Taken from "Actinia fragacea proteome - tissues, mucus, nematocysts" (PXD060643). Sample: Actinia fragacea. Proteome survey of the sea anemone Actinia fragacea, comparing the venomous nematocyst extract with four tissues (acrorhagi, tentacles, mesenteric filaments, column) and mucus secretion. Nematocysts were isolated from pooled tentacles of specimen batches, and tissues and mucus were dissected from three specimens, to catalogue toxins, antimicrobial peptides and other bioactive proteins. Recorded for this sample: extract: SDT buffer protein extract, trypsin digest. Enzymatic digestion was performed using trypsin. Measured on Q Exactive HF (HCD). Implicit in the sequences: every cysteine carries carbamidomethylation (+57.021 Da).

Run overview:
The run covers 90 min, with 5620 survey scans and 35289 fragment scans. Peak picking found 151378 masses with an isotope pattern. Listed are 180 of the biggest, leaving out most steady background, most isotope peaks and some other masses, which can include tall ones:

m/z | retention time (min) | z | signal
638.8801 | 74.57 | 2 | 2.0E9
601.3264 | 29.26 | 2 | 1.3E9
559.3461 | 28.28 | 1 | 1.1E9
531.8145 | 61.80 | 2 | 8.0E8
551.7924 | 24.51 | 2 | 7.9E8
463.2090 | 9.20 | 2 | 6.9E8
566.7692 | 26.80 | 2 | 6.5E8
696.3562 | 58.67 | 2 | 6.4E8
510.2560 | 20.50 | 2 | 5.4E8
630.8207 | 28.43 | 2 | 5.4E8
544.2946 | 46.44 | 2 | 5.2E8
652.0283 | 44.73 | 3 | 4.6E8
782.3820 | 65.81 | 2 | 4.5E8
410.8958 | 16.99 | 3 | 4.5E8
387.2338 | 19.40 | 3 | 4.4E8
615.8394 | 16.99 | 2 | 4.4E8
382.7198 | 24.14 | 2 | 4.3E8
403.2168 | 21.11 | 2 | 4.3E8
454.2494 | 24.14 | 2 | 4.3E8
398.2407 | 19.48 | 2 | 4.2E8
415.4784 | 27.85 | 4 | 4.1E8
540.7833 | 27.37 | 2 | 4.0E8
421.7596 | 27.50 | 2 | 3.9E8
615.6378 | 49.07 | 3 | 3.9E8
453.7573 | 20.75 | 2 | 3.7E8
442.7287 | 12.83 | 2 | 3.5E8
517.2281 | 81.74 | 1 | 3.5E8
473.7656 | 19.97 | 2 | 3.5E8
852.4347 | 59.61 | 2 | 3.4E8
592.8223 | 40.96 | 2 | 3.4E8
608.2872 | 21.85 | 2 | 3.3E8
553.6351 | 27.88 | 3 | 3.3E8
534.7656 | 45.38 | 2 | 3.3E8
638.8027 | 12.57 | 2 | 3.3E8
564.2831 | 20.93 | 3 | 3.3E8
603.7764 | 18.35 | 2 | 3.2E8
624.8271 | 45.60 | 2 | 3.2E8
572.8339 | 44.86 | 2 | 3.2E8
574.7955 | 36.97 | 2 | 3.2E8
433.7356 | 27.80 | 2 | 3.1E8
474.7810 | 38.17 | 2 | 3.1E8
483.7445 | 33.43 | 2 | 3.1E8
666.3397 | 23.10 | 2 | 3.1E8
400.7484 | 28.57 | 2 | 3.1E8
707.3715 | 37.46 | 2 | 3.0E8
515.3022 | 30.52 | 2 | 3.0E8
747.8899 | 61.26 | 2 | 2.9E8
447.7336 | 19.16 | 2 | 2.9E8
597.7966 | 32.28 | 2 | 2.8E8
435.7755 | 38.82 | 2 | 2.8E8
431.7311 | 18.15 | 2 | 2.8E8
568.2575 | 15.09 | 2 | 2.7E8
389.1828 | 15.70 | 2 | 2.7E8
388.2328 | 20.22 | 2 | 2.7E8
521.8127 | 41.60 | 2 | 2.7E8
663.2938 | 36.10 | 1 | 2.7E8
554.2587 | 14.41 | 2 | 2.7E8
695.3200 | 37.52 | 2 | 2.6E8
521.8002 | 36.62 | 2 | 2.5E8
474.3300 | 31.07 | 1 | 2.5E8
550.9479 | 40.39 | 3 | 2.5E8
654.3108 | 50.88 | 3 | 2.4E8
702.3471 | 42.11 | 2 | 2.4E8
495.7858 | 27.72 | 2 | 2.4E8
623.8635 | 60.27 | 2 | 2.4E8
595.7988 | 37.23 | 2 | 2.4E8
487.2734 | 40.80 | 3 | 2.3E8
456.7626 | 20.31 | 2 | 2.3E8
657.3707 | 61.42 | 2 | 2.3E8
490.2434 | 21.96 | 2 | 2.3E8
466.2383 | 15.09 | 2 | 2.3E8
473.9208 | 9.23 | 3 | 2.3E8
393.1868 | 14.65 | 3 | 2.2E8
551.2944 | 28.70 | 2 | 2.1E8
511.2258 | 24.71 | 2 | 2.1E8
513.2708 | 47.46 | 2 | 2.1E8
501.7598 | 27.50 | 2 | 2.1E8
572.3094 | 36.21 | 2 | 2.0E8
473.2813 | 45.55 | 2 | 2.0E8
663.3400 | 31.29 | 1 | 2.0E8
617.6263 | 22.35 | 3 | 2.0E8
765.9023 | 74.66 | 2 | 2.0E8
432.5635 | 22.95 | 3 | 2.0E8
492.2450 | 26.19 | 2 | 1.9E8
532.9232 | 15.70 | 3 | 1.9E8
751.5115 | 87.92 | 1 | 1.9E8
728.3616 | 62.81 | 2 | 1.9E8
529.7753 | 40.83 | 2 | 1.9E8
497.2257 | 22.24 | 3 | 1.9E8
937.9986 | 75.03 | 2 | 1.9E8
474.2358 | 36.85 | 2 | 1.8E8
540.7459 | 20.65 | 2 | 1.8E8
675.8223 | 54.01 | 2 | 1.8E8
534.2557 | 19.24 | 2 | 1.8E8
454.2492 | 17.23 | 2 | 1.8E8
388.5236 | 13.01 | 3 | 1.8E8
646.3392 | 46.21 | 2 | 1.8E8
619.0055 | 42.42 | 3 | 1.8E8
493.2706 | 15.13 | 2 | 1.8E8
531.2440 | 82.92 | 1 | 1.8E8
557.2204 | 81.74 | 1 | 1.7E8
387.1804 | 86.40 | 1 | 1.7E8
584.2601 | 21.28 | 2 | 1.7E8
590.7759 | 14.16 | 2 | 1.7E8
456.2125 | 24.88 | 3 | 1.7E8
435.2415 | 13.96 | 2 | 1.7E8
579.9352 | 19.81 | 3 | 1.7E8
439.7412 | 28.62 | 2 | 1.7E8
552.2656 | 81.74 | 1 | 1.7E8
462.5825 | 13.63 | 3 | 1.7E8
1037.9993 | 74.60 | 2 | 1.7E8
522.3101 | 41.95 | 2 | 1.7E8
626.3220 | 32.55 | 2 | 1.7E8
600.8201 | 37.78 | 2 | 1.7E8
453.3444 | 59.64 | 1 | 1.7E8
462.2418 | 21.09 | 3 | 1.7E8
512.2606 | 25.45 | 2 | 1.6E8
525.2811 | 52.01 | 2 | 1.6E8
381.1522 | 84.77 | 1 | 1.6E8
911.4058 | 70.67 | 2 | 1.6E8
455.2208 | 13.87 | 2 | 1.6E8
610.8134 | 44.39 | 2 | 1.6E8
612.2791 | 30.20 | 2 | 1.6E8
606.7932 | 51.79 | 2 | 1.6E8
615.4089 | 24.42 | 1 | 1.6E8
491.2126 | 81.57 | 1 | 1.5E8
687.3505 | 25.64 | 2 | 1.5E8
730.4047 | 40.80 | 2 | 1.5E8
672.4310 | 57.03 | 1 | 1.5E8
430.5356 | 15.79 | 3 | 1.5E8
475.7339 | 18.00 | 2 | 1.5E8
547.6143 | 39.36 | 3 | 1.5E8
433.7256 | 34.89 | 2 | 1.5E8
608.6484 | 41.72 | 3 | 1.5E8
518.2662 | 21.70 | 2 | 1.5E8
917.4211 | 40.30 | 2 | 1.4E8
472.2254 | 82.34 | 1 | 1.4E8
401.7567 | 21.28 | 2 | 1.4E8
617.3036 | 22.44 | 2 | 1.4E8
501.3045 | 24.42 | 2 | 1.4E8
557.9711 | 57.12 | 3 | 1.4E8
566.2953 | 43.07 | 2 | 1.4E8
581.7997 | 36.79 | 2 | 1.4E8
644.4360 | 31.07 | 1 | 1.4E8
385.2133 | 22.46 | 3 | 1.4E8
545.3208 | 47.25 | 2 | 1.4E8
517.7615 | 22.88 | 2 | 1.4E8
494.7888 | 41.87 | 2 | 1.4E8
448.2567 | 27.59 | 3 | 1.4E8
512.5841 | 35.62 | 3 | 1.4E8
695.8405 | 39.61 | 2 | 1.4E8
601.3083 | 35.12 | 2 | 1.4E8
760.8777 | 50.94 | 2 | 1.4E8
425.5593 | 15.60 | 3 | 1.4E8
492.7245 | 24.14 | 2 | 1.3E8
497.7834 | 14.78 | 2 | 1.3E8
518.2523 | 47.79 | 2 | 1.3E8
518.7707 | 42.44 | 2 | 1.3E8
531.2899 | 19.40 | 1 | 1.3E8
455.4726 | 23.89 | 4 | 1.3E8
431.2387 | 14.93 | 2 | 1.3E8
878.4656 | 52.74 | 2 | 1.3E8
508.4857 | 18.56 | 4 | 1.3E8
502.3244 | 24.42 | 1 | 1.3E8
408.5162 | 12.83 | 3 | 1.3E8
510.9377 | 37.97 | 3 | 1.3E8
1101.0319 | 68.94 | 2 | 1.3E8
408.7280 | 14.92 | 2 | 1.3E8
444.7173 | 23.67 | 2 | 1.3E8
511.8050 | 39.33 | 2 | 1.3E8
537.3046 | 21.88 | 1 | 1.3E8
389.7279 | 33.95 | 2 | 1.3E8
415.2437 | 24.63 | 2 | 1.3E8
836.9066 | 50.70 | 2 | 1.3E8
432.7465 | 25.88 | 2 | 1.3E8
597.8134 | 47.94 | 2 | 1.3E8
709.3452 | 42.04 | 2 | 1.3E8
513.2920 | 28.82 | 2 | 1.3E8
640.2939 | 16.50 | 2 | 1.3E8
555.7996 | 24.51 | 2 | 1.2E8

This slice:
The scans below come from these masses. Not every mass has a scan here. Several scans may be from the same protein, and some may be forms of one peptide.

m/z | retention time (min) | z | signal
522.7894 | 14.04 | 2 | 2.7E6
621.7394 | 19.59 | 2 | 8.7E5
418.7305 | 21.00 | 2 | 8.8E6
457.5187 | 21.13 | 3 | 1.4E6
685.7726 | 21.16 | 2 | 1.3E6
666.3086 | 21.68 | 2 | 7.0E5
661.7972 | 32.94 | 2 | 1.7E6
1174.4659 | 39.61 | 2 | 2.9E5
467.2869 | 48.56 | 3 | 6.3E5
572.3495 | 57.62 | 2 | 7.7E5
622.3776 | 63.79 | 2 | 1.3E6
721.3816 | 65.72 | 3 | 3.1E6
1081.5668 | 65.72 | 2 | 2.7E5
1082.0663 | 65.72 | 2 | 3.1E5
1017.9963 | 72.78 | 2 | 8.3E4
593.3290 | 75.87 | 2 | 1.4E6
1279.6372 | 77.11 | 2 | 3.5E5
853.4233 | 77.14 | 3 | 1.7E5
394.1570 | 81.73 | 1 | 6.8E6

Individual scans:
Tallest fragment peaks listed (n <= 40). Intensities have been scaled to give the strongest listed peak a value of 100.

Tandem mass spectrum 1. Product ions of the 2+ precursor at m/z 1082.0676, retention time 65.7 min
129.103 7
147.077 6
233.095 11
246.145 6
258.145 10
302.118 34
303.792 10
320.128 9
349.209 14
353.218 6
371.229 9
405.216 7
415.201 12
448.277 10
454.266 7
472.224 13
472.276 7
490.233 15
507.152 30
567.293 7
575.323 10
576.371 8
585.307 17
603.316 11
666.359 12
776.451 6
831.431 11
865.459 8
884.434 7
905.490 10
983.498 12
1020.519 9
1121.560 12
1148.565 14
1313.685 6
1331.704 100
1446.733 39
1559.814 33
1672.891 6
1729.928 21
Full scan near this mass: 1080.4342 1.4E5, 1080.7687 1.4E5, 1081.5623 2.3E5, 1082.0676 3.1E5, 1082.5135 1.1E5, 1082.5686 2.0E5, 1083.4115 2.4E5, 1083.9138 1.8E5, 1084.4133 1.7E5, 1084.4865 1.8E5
Annotation: y_3+ +TTK 349.209, y_4+ +V 448.277, y_5+ +K 576.371, y_13+ 1446.733, y_14+ +L 1559.814, y_15+ +I 1672.891, y_16+ +G 1729.928, y_16++ 865.459, b_2+ +MT 233.095, b_3+ +S 320.128, b_5+ +IG 490.233, b_6+ +I 603.316, y_1-H2O+ 129.103, b_3-H2O+ 302.118, b_4-H2O+ 415.201, b_5-H2O+ 472.224, b_6-H2O+ 585.307, a_6+ 575.323, int SIG 258.145, int SIGI 371.229
Ranked matches:
* MTSIGILEPLTDEADKVTTK picked at isotope +1, probability 0.90
From: RNA-binding protein RO60 (LOC116296927, A0A6P8HZQ9, Actinia tenebrosa)

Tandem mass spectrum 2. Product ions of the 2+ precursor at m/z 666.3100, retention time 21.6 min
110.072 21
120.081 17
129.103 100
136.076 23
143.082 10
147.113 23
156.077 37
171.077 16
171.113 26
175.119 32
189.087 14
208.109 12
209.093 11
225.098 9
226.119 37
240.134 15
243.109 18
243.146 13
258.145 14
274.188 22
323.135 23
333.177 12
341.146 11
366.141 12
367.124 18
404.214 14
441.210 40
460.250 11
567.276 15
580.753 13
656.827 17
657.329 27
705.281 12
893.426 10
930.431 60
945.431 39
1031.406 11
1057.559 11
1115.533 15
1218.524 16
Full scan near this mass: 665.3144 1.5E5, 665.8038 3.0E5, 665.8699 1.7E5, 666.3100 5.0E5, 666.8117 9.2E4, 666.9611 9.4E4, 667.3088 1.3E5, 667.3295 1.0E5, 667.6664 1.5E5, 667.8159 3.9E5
Annotation: y_1+ +K 147.113, y_3+ +GE 333.177, y_4+ +A 404.214, y_5+ +Y 567.276, y_9+ 945.431, y_12+ +GSE 1218.524, b_2+ +LG 171.113, b_3+ +S 258.145, y_1-H2O+ 129.103, b_3-H2O+ 240.134, Y immonium 136.076
Ranked matches:
* LGSEGGTYYAGEK, probability 0.99
From: RNA-binding protein RO60 (LOC116296927, A0A6P8HZQ9, Actinia tenebrosa)

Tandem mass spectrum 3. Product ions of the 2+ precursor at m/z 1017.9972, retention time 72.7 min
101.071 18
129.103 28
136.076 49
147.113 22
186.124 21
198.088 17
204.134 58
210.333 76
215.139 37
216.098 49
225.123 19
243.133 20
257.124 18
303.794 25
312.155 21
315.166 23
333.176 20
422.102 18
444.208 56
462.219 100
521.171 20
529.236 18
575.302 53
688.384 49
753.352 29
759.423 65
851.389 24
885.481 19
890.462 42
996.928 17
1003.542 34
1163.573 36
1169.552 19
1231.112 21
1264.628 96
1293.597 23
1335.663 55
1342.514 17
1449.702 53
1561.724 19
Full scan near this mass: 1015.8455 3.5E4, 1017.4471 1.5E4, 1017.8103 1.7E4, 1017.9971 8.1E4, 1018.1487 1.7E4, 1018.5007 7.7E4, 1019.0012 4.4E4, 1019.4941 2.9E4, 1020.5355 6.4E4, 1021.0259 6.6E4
Annotation: y_1+ +K 147.113, y_2+ +G 204.134, y_3+ +E 333.176, y_4+ +E 462.219, y_5+ +I 575.302, y_6+ +L 688.384, y_7+ +A 759.423, y_8+ +M 890.462, y_9+ +L 1003.542, y_10+ +C 1163.573, y_11+ +T 1264.628, y_12+ +A 1335.663, y_13+ +N 1449.702, b_2+ +EL 243.133, y_1-H2O+ 129.103, y_2-H2O+ 186.124, y_3-H2O+ 315.166, y_4-H2O+ 444.208, b_2-H2O+ 225.123, b_3-H2O+ 312.155, b_7-H2O+ 753.352, a_2+ 215.139, int SQ-H2O 198.088, int SQ 216.098, int QQ 257.124, Q immonium 101.071
Ranked matches:
* ELSQQNATCLMALIEEGK, probability 0.99
From: RNA-binding protein RO60 (LOC116296927, A0A6P8HZQ9, Actinia tenebrosa)

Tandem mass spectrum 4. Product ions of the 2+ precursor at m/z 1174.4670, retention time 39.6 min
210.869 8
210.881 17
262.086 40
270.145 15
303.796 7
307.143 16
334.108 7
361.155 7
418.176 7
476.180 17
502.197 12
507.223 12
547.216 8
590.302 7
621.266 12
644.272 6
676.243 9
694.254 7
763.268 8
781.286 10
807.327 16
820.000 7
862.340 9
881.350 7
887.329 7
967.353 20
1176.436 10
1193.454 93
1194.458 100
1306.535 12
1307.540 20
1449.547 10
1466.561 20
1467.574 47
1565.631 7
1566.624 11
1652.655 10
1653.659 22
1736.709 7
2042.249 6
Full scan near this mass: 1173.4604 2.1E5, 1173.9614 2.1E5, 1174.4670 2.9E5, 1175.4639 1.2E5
Annotation: y_2+ +CK 307.143, y_4+ +AE 507.223, y_5+ +N 621.266, y_7+ +GE 807.327, y_8+ +C 967.353, y_10+ +PE 1193.454, y_11+ +L 1306.535, y_12+ +C 1466.561, y_13+ +V 1565.631, y_14+ +S 1652.655, b_2+ +TC 262.086, b_3+ +V 361.155, b_4+ +D 476.180, b_5+ +A 547.216, b_6+ +M[Oxidation] 694.254, b_7+ +S 781.286, y_3-H2O+ 418.176, y_10-NH3+ 1176.436, y_12-NH3+ 1449.547, b_6-H2O+ 676.243, b_7-H2O+ 763.268, b_8-H2O+ 862.340, int DAM[Oxidation] 334.108, y_10+ M+1 1194.458, y_11+ M+1 1307.540, y_12+ M+1 1467.574, y_13+ M+1 1566.624, y_14+ M+1 1653.659
Ranked matches:
* TCVDAM[Oxidation]SVCLPECGENAECK picked at isotope +2, probability 0.99
From: Uncharacterized protein LOC116306668 (LOC116306668, A0A6P8IYL8, Actinia tenebrosa)

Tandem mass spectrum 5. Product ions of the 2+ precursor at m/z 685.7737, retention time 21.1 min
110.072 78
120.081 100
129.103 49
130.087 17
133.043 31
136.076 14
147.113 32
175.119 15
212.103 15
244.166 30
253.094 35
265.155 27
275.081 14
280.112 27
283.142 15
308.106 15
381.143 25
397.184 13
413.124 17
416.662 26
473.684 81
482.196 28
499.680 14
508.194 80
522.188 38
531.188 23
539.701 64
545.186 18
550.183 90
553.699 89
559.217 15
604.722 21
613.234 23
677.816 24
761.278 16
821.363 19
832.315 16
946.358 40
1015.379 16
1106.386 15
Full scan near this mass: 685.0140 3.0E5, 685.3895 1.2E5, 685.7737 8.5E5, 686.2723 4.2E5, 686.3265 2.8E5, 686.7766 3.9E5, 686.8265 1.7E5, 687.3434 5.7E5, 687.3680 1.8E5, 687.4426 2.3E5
Annotation: y_2+ +FV 265.155, y_7+ 821.363, b_2+ +HD 253.094, b_3+ +C 413.124, b_4+ +H 550.183, b_6+ +PN 761.278, b_6++ 381.143, b_7+ +A 832.315, b_7++ 416.662, b_8+ +N 946.358, b_8++ 473.684, b_9+ +C 1106.386, b_9++ 553.699, b_9-NH3++ 545.186, a_4+ 522.188, int PN 212.103, int NC 275.081, int CF-CO 280.112, int PNA 283.142, int CF 308.106, int PNAN 397.184, H immonium 110.072, F immonium 120.081, C(cam) immonium 133.043
Ranked matches:
* HDCHPNANCFV, probability 0.99
From: Uncharacterized protein LOC116306668 (LOC116306668, A0A6P8IYL8, Actinia tenebrosa)

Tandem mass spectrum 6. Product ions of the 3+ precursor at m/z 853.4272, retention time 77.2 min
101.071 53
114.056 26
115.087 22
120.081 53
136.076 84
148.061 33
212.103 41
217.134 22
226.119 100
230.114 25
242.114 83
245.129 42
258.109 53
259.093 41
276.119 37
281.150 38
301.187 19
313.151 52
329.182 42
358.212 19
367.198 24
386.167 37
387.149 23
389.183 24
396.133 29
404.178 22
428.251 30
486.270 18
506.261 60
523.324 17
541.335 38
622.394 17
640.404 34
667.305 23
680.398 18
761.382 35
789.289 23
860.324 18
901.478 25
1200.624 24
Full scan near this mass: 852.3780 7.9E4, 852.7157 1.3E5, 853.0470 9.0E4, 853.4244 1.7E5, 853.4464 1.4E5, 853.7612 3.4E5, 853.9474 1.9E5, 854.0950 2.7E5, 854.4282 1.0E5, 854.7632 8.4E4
Annotation: y_1+ +E 148.061, y_2+ +Q 276.119, y_3+ +Q 404.178, y_6+ +PFI 761.382, b_3+ +GTA 230.114, b_4+ +V 329.182, b_5+ +V 428.251, b_6+ +L 541.335, b_7+ +V 640.404, y_2-H2O+ 258.109, y_2-NH3+ 259.093, y_3-H2O+ 386.167, y_3-NH3+ 387.149, b_3-H2O+ 212.103, b_6-H2O+ 523.324, b_7-H2O+ 622.394, a_4+ 301.187, int PF-CO 217.134, int PF 245.129, int PFI 358.212, int PFIQ 486.270, Q immonium 101.071, F immonium 120.081
Ranked matches:
* GTAVVLVCPVDGMEAIANPFIQQE, probability 0.90
From: U6 snRNA-associated Sm-like protein LSm7 (LOC116290990, A0A6P8HMU2, Actinia tenebrosa)

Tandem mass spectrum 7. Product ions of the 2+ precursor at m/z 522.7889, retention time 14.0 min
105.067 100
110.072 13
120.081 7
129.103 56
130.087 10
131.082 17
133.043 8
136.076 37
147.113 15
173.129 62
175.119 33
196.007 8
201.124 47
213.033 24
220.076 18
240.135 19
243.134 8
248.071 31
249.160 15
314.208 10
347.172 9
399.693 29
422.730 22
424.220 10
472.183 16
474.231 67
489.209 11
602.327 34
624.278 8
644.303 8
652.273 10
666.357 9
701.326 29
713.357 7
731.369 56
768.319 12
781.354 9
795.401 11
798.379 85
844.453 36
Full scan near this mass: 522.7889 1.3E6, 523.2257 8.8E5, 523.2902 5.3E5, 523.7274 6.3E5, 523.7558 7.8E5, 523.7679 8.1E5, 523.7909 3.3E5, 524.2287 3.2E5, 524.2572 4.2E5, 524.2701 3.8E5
Annotation: y_1+ +R 175.119, y_4+ +PSD 474.231, y_5+ +K 602.327, y_6+ +E 731.369, y_7+ +I 844.453, y_7++ 422.730, b_2+ +SL 201.124, b_3+ +I 314.208, y_6-H2O+ 713.357, a_2+ 173.129
Ranked matches:
* SLIEKPSDR, probability 0.99
From: Angiotensin-converting enzyme (LOC116302489, A0A6P8IMP8, Actinia tenebrosa)

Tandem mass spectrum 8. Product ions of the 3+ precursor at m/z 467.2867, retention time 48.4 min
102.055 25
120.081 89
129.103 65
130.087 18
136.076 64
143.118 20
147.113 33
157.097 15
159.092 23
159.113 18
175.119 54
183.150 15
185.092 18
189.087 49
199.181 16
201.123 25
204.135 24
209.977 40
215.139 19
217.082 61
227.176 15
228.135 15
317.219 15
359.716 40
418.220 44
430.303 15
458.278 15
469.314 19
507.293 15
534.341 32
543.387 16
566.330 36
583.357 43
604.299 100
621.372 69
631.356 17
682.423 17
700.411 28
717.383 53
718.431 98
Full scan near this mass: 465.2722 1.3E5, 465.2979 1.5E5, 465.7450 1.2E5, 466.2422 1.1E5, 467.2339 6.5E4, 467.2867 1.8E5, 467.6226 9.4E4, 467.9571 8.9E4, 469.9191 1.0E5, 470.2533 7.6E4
Annotation: y_1+ +R 175.119, y_4+ +FIV 534.341, y_5+ +S 621.372, y_6+ +P 718.431, y_6++ 359.716, b_4+ 469.314, b_5+ +N 583.357, b_6+ +V 682.423, b_9++ +PSF 507.293, y_6-H2O+ 700.411, b_2-H2O++ 120.081, b_5-NH3+ 566.330
Ranked matches:
* KQLVNVPSFIVR, probability 0.99
From: Small ribosomal subunit protein uS4 (LOC116298880, A0A6P8I5V0, Actinia tenebrosa)

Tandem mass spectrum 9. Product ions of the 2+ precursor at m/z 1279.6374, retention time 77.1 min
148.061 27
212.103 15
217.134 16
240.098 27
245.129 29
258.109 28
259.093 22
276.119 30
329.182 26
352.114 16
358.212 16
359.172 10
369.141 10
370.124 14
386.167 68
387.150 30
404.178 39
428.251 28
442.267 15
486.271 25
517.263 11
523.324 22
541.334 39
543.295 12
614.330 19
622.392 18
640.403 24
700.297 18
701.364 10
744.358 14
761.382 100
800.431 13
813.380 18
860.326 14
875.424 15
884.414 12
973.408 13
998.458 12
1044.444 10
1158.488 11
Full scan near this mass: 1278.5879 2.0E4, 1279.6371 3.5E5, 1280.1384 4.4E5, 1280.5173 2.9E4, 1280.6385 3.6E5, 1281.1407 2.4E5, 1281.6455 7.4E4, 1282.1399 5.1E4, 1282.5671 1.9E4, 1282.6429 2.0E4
Same neutral mass as scan 6, in a different charge state and at about the same time. Shared peaks include that scan's b_4+, b_5+, b_6+, b_7+, y_1+, y_2+, y_3+ and y_6+.
Annotation: y_1+ +E 148.061, y_2+ +Q 276.119, y_3+ +Q 404.178, y_4+ +I 517.263, y_6+ +PF 761.382, y_7+ +N 875.424, b_4+ 329.182, b_5+ +V 428.251, b_6+ +L 541.334, b_7+ +V 640.403, b_8+ +C 800.431, y_2-H2O+ 258.109, y_2-NH3+ 259.093, y_3-H2O+ 386.167, y_3-NH3+ 387.150, y_6-NH3+ 744.358, b_3-H2O+ 212.103, b_6-H2O+ 523.324, b_7-H2O+ 622.392, int PF-CO 217.134, int PF 245.129, int PFI 358.212, int NPF 359.172, int PFIQ 486.271, int PFIQQ 614.330
Ranked matches:
* GTAVVLVCPVDGMEAIANPFIQQE, probability 0.90
From: U6 snRNA-associated Sm-like protein LSm7 (LOC116290990, A0A6P8HMU2, Actinia tenebrosa)

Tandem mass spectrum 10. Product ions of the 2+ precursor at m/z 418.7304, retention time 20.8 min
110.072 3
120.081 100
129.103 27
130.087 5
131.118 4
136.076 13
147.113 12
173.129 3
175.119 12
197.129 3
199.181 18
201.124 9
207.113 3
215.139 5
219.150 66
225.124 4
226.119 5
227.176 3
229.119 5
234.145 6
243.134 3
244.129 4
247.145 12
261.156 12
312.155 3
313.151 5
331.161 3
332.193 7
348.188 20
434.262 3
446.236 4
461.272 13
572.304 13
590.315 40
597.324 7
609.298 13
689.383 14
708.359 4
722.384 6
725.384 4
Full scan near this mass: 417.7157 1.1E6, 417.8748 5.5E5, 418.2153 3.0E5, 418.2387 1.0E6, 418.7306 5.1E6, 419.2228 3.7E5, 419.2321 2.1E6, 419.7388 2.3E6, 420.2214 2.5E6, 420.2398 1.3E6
Annotation: y_1+ +K 147.113, y_2+ +N 261.156, y_3+ +S 348.188, y_4+ +L 461.272, y_5+ +E 590.315, y_6+ +V 689.383, b_2+ +FV 247.145, y_1-H2O+ 129.103, y_1-NH3+ 130.087, y_2-NH3+ 244.129, y_3-NH3+ 331.161, y_5-H2O+ 572.304, a_2+ 219.150, int LS-CO 173.129, int LS 201.124, int EL-CO 215.139, int EL-H2O 225.124, int VE 229.119, int EL 243.134, F immonium 120.081
Ranked matches:
* FVELSNK, probability 0.98
From: Angiotensin-converting enzyme (LOC116302489, A0A6P8IMP8, Actinia tenebrosa)

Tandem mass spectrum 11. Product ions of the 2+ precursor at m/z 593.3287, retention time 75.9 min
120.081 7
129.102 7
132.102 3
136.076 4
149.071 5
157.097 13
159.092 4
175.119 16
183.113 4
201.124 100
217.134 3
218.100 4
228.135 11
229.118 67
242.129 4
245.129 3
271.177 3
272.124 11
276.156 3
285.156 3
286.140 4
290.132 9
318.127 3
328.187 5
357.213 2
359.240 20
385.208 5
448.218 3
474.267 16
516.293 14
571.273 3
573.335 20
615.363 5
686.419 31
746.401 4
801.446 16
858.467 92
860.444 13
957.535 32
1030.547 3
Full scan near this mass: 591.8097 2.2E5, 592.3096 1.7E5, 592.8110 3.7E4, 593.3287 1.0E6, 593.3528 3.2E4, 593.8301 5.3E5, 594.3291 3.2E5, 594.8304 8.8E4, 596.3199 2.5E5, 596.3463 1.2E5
Annotation: y_1+ +R 175.119, y_3+ +AI 359.240, y_4+ +D 474.267, y_5+ +V 573.335, y_6+ +L 686.419, y_7+ +D 801.446, y_8+ +G 858.467, y_9+ +V 957.535, b_2+ +DL 229.118, b_3+ +V 328.187, b_4+ +G 385.208, y_2-NH3+ 271.177, a_2+ 201.124, a_4+ 357.213, int VG-CO 129.102, int VG 157.097, int VGD 272.124, int GDL 286.140
Ranked matches:
* DLVGDLVDAIR, probability 0.99
From: alpha-L-fucosidase (LOC116295976, A0A6P8I4V7, Actinia tenebrosa)

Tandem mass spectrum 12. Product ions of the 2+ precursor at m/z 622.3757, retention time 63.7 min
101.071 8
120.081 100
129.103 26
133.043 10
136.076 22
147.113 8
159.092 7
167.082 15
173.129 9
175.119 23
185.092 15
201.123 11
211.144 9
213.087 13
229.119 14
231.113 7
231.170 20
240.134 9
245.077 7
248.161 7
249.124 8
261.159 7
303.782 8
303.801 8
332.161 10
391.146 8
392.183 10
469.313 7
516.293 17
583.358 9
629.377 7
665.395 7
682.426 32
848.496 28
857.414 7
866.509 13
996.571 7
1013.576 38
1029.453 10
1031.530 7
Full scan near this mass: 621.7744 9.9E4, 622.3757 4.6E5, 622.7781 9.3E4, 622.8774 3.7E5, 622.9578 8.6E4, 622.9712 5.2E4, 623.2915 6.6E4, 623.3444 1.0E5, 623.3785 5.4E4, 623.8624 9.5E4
Relative to scan 8, this peptide measures about 156.10 Da lighter. The peaks in common include scan 8's b_4+, b_5+ and b_6+.
Annotation: y_2+ +IV 231.170, b_4+ 469.313, b_5+ +N 583.358, b_6+ +V 682.426, b_8+ +PS 866.509, b_9+ +F 1013.576, b_2-NH3+ 240.134, b_6-NH3+ 665.395, b_8-H2O+ 848.496, int PS-H2O 167.082, int PS 185.092, int FI 261.159, int PSF 332.161, Q immonium 101.071, F immonium 120.081
Ranked matches:
* KQLVNVPSFIV, probability 0.99
From: Small ribosomal subunit protein uS4 (LOC116298880, A0A6P8I5V0, Actinia tenebrosa)

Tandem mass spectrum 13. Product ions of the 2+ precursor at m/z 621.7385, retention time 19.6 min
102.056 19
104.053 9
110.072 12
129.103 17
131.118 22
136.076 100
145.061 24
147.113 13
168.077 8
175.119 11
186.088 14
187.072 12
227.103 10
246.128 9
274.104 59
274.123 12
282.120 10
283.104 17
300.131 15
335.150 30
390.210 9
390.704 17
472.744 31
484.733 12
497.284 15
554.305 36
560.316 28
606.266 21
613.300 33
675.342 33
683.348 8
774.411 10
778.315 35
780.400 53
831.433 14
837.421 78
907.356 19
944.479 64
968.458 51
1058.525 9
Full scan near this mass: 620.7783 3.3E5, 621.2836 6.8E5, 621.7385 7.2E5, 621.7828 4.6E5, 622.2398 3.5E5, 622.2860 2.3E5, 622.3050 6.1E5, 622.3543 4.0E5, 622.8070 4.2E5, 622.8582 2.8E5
Annotation: y_1+ +R 175.119, y_2+ +C 335.150, y_5+ +GVD 606.266, y_7+ +GD 778.315, y_8+ +E 907.356, a_2+ 145.061, E immonium 102.056, Y immonium 136.076
Ranked matches:
* DGYEGDGVDCR, probability 0.99
From: Uncharacterized protein LOC116306668 (LOC116306668, A0A6P8IYL8, Actinia tenebrosa)

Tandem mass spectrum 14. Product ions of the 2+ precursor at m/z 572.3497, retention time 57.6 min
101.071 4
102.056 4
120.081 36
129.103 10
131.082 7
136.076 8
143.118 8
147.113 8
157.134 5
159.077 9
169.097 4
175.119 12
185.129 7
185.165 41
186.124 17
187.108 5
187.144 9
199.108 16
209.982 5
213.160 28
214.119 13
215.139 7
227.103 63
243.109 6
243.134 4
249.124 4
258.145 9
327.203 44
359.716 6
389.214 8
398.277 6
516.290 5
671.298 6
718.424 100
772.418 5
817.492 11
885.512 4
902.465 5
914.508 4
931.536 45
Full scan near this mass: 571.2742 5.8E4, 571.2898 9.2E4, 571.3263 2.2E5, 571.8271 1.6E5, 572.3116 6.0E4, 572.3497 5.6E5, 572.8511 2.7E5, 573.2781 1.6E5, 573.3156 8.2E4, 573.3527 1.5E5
Against scan 8, this peptide measures about 256.15 Da lighter. The peaks in common include scan 8's y_1+, y_6+ and y_6++. Shifted by that mass: that scan's b_4+ to 213.160 (b_2+ here), b_5+ to 327.203 (b_3+ here).
Annotation: y_1+ +R 175.119, y_6+ 718.424, y_6++ 359.716, y_7+ +V 817.492, y_8+ +N 931.536, b_2+ +LV 213.160, b_3+ +N 327.203, y_8-NH3+ 914.508, a_2+ 185.165, int VN-CO 186.124, int VN 214.119, F immonium 120.081
Ranked matches:
* LVNVPSFIVR, probability 0.75
From: Small ribosomal subunit protein uS4 (LOC116298880, A0A6P8I5V0, Actinia tenebrosa), if the peptide is right

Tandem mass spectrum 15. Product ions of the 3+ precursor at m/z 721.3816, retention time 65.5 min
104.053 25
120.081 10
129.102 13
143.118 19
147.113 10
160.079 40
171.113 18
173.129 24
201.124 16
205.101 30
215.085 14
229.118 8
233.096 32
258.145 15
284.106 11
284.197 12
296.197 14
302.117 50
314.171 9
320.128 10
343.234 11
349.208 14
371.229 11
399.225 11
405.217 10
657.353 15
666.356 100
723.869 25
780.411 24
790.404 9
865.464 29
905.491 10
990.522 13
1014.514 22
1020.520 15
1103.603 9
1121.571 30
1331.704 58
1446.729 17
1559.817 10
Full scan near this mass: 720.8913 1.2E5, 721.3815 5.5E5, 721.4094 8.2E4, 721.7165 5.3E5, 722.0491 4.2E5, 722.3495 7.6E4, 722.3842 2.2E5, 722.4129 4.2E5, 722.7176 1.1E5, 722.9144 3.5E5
Annotation: y_1+ +K 147.113, y_3+ +TT 349.208, y_13+ 1446.729, y_13++ 723.869, y_14+ +L 1559.817, y_14++ 780.411, y_16++ +GI 865.464, b_2+ +MT 233.096, b_3+ +S 320.128, y_1-H2O+ 129.102, b_2-H2O+ 215.085, b_3-H2O+ 302.117, a_2+ 205.101, int SIG 258.145, int IGI 284.197, int SIGI 371.229, M immonium 104.053
Ranked matches:
* MTSIGILEPLTDEADKVTTK, probability 0.90
From: RNA-binding protein RO60 (LOC116296927, A0A6P8HZQ9, Actinia tenebrosa)

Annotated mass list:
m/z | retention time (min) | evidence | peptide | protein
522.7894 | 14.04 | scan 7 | SLIEKPSDR | Angiotensin-converting enzyme (A0A6P8IMP8)
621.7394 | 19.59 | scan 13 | DGYEGDGVDCR | Uncharacterized protein LOC116306668 (A0A6P8IYL8)
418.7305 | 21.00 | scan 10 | FVELSNK | Angiotensin-converting enzyme (A0A6P8IMP8)
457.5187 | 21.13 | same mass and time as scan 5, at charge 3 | HDCHPNANCFV | Uncharacterized protein LOC116306668 (A0A6P8IYL8)
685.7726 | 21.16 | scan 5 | HDCHPNANCFV | Uncharacterized protein LOC116306668 (A0A6P8IYL8)
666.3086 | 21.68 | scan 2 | LGSEGGTYYAGEK | RNA-binding protein RO60 (A0A6P8HZQ9)
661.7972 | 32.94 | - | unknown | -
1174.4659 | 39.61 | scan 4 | TCVDAM[Oxidation]SVCLPECGENAECK picked at isotope +2 | Uncharacterized protein LOC116306668 (A0A6P8IYL8)
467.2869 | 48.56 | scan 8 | KQLVNVPSFIVR | Small ribosomal subunit protein uS4 (A0A6P8I5V0)
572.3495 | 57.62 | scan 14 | LVNVPSFIVR (uncertain) | Small ribosomal subunit protein uS4 (A0A6P8I5V0), if the peptide is right
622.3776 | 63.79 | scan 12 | KQLVNVPSFIV | Small ribosomal subunit protein uS4 (A0A6P8I5V0)
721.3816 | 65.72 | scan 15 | MTSIGILEPLTDEADKVTTK | RNA-binding protein RO60 (A0A6P8HZQ9)
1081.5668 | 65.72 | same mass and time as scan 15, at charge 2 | MTSIGILEPLTDEADKVTTK | RNA-binding protein RO60 (A0A6P8HZQ9)
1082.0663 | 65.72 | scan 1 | MTSIGILEPLTDEADKVTTK picked at isotope +1 | RNA-binding protein RO60 (A0A6P8HZQ9)
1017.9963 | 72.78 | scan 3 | ELSQQNATCLMALIEEGK | RNA-binding protein RO60 (A0A6P8HZQ9)
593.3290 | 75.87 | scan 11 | DLVGDLVDAIR | alpha-L-fucosidase (A0A6P8I4V7)
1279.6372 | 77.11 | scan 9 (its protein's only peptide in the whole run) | GTAVVLVCPVDGMEAIANPFIQQE | U6 snRNA-associated Sm-like protein LSm7 (A0A6P8HMU2) (rests on one peptide)
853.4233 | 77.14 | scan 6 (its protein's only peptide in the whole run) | GTAVVLVCPVDGMEAIANPFIQQE | U6 snRNA-associated Sm-like protein LSm7 (A0A6P8HMU2) (rests on one peptide)
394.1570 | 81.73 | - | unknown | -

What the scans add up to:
- Scans 1, 2, 3 and 15: 3 peptides of RNA-binding protein RO60 (LOC116296927, A0A6P8HZQ9, Actinia tenebrosa). These scans cover residues 56-86 and 303-322 of its 556 residues.
- Scans 4, 5 and 13: 3 peptides of Uncharacterized protein LOC116306668 (LOC116306668, A0A6P8IYL8, Actinia tenebrosa). These scans cover residues 1574-1584, 2643-2653 and 2976-2995 of its 3070 residues.
- Scans 7 and 10: 2 peptides of Angiotensin-converting enzyme (LOC116302489, A0A6P8IMP8, Actinia tenebrosa). These scans cover residues 211-217 and 348-356 of its 660 residues.
- Scans 8 and 12: 2 peptides of Small ribosomal subunit protein uS4 (LOC116298880, A0A6P8I5V0, Actinia tenebrosa). These scans cover residues 136-147 of its 192 residues. Scan 14 may belong here too.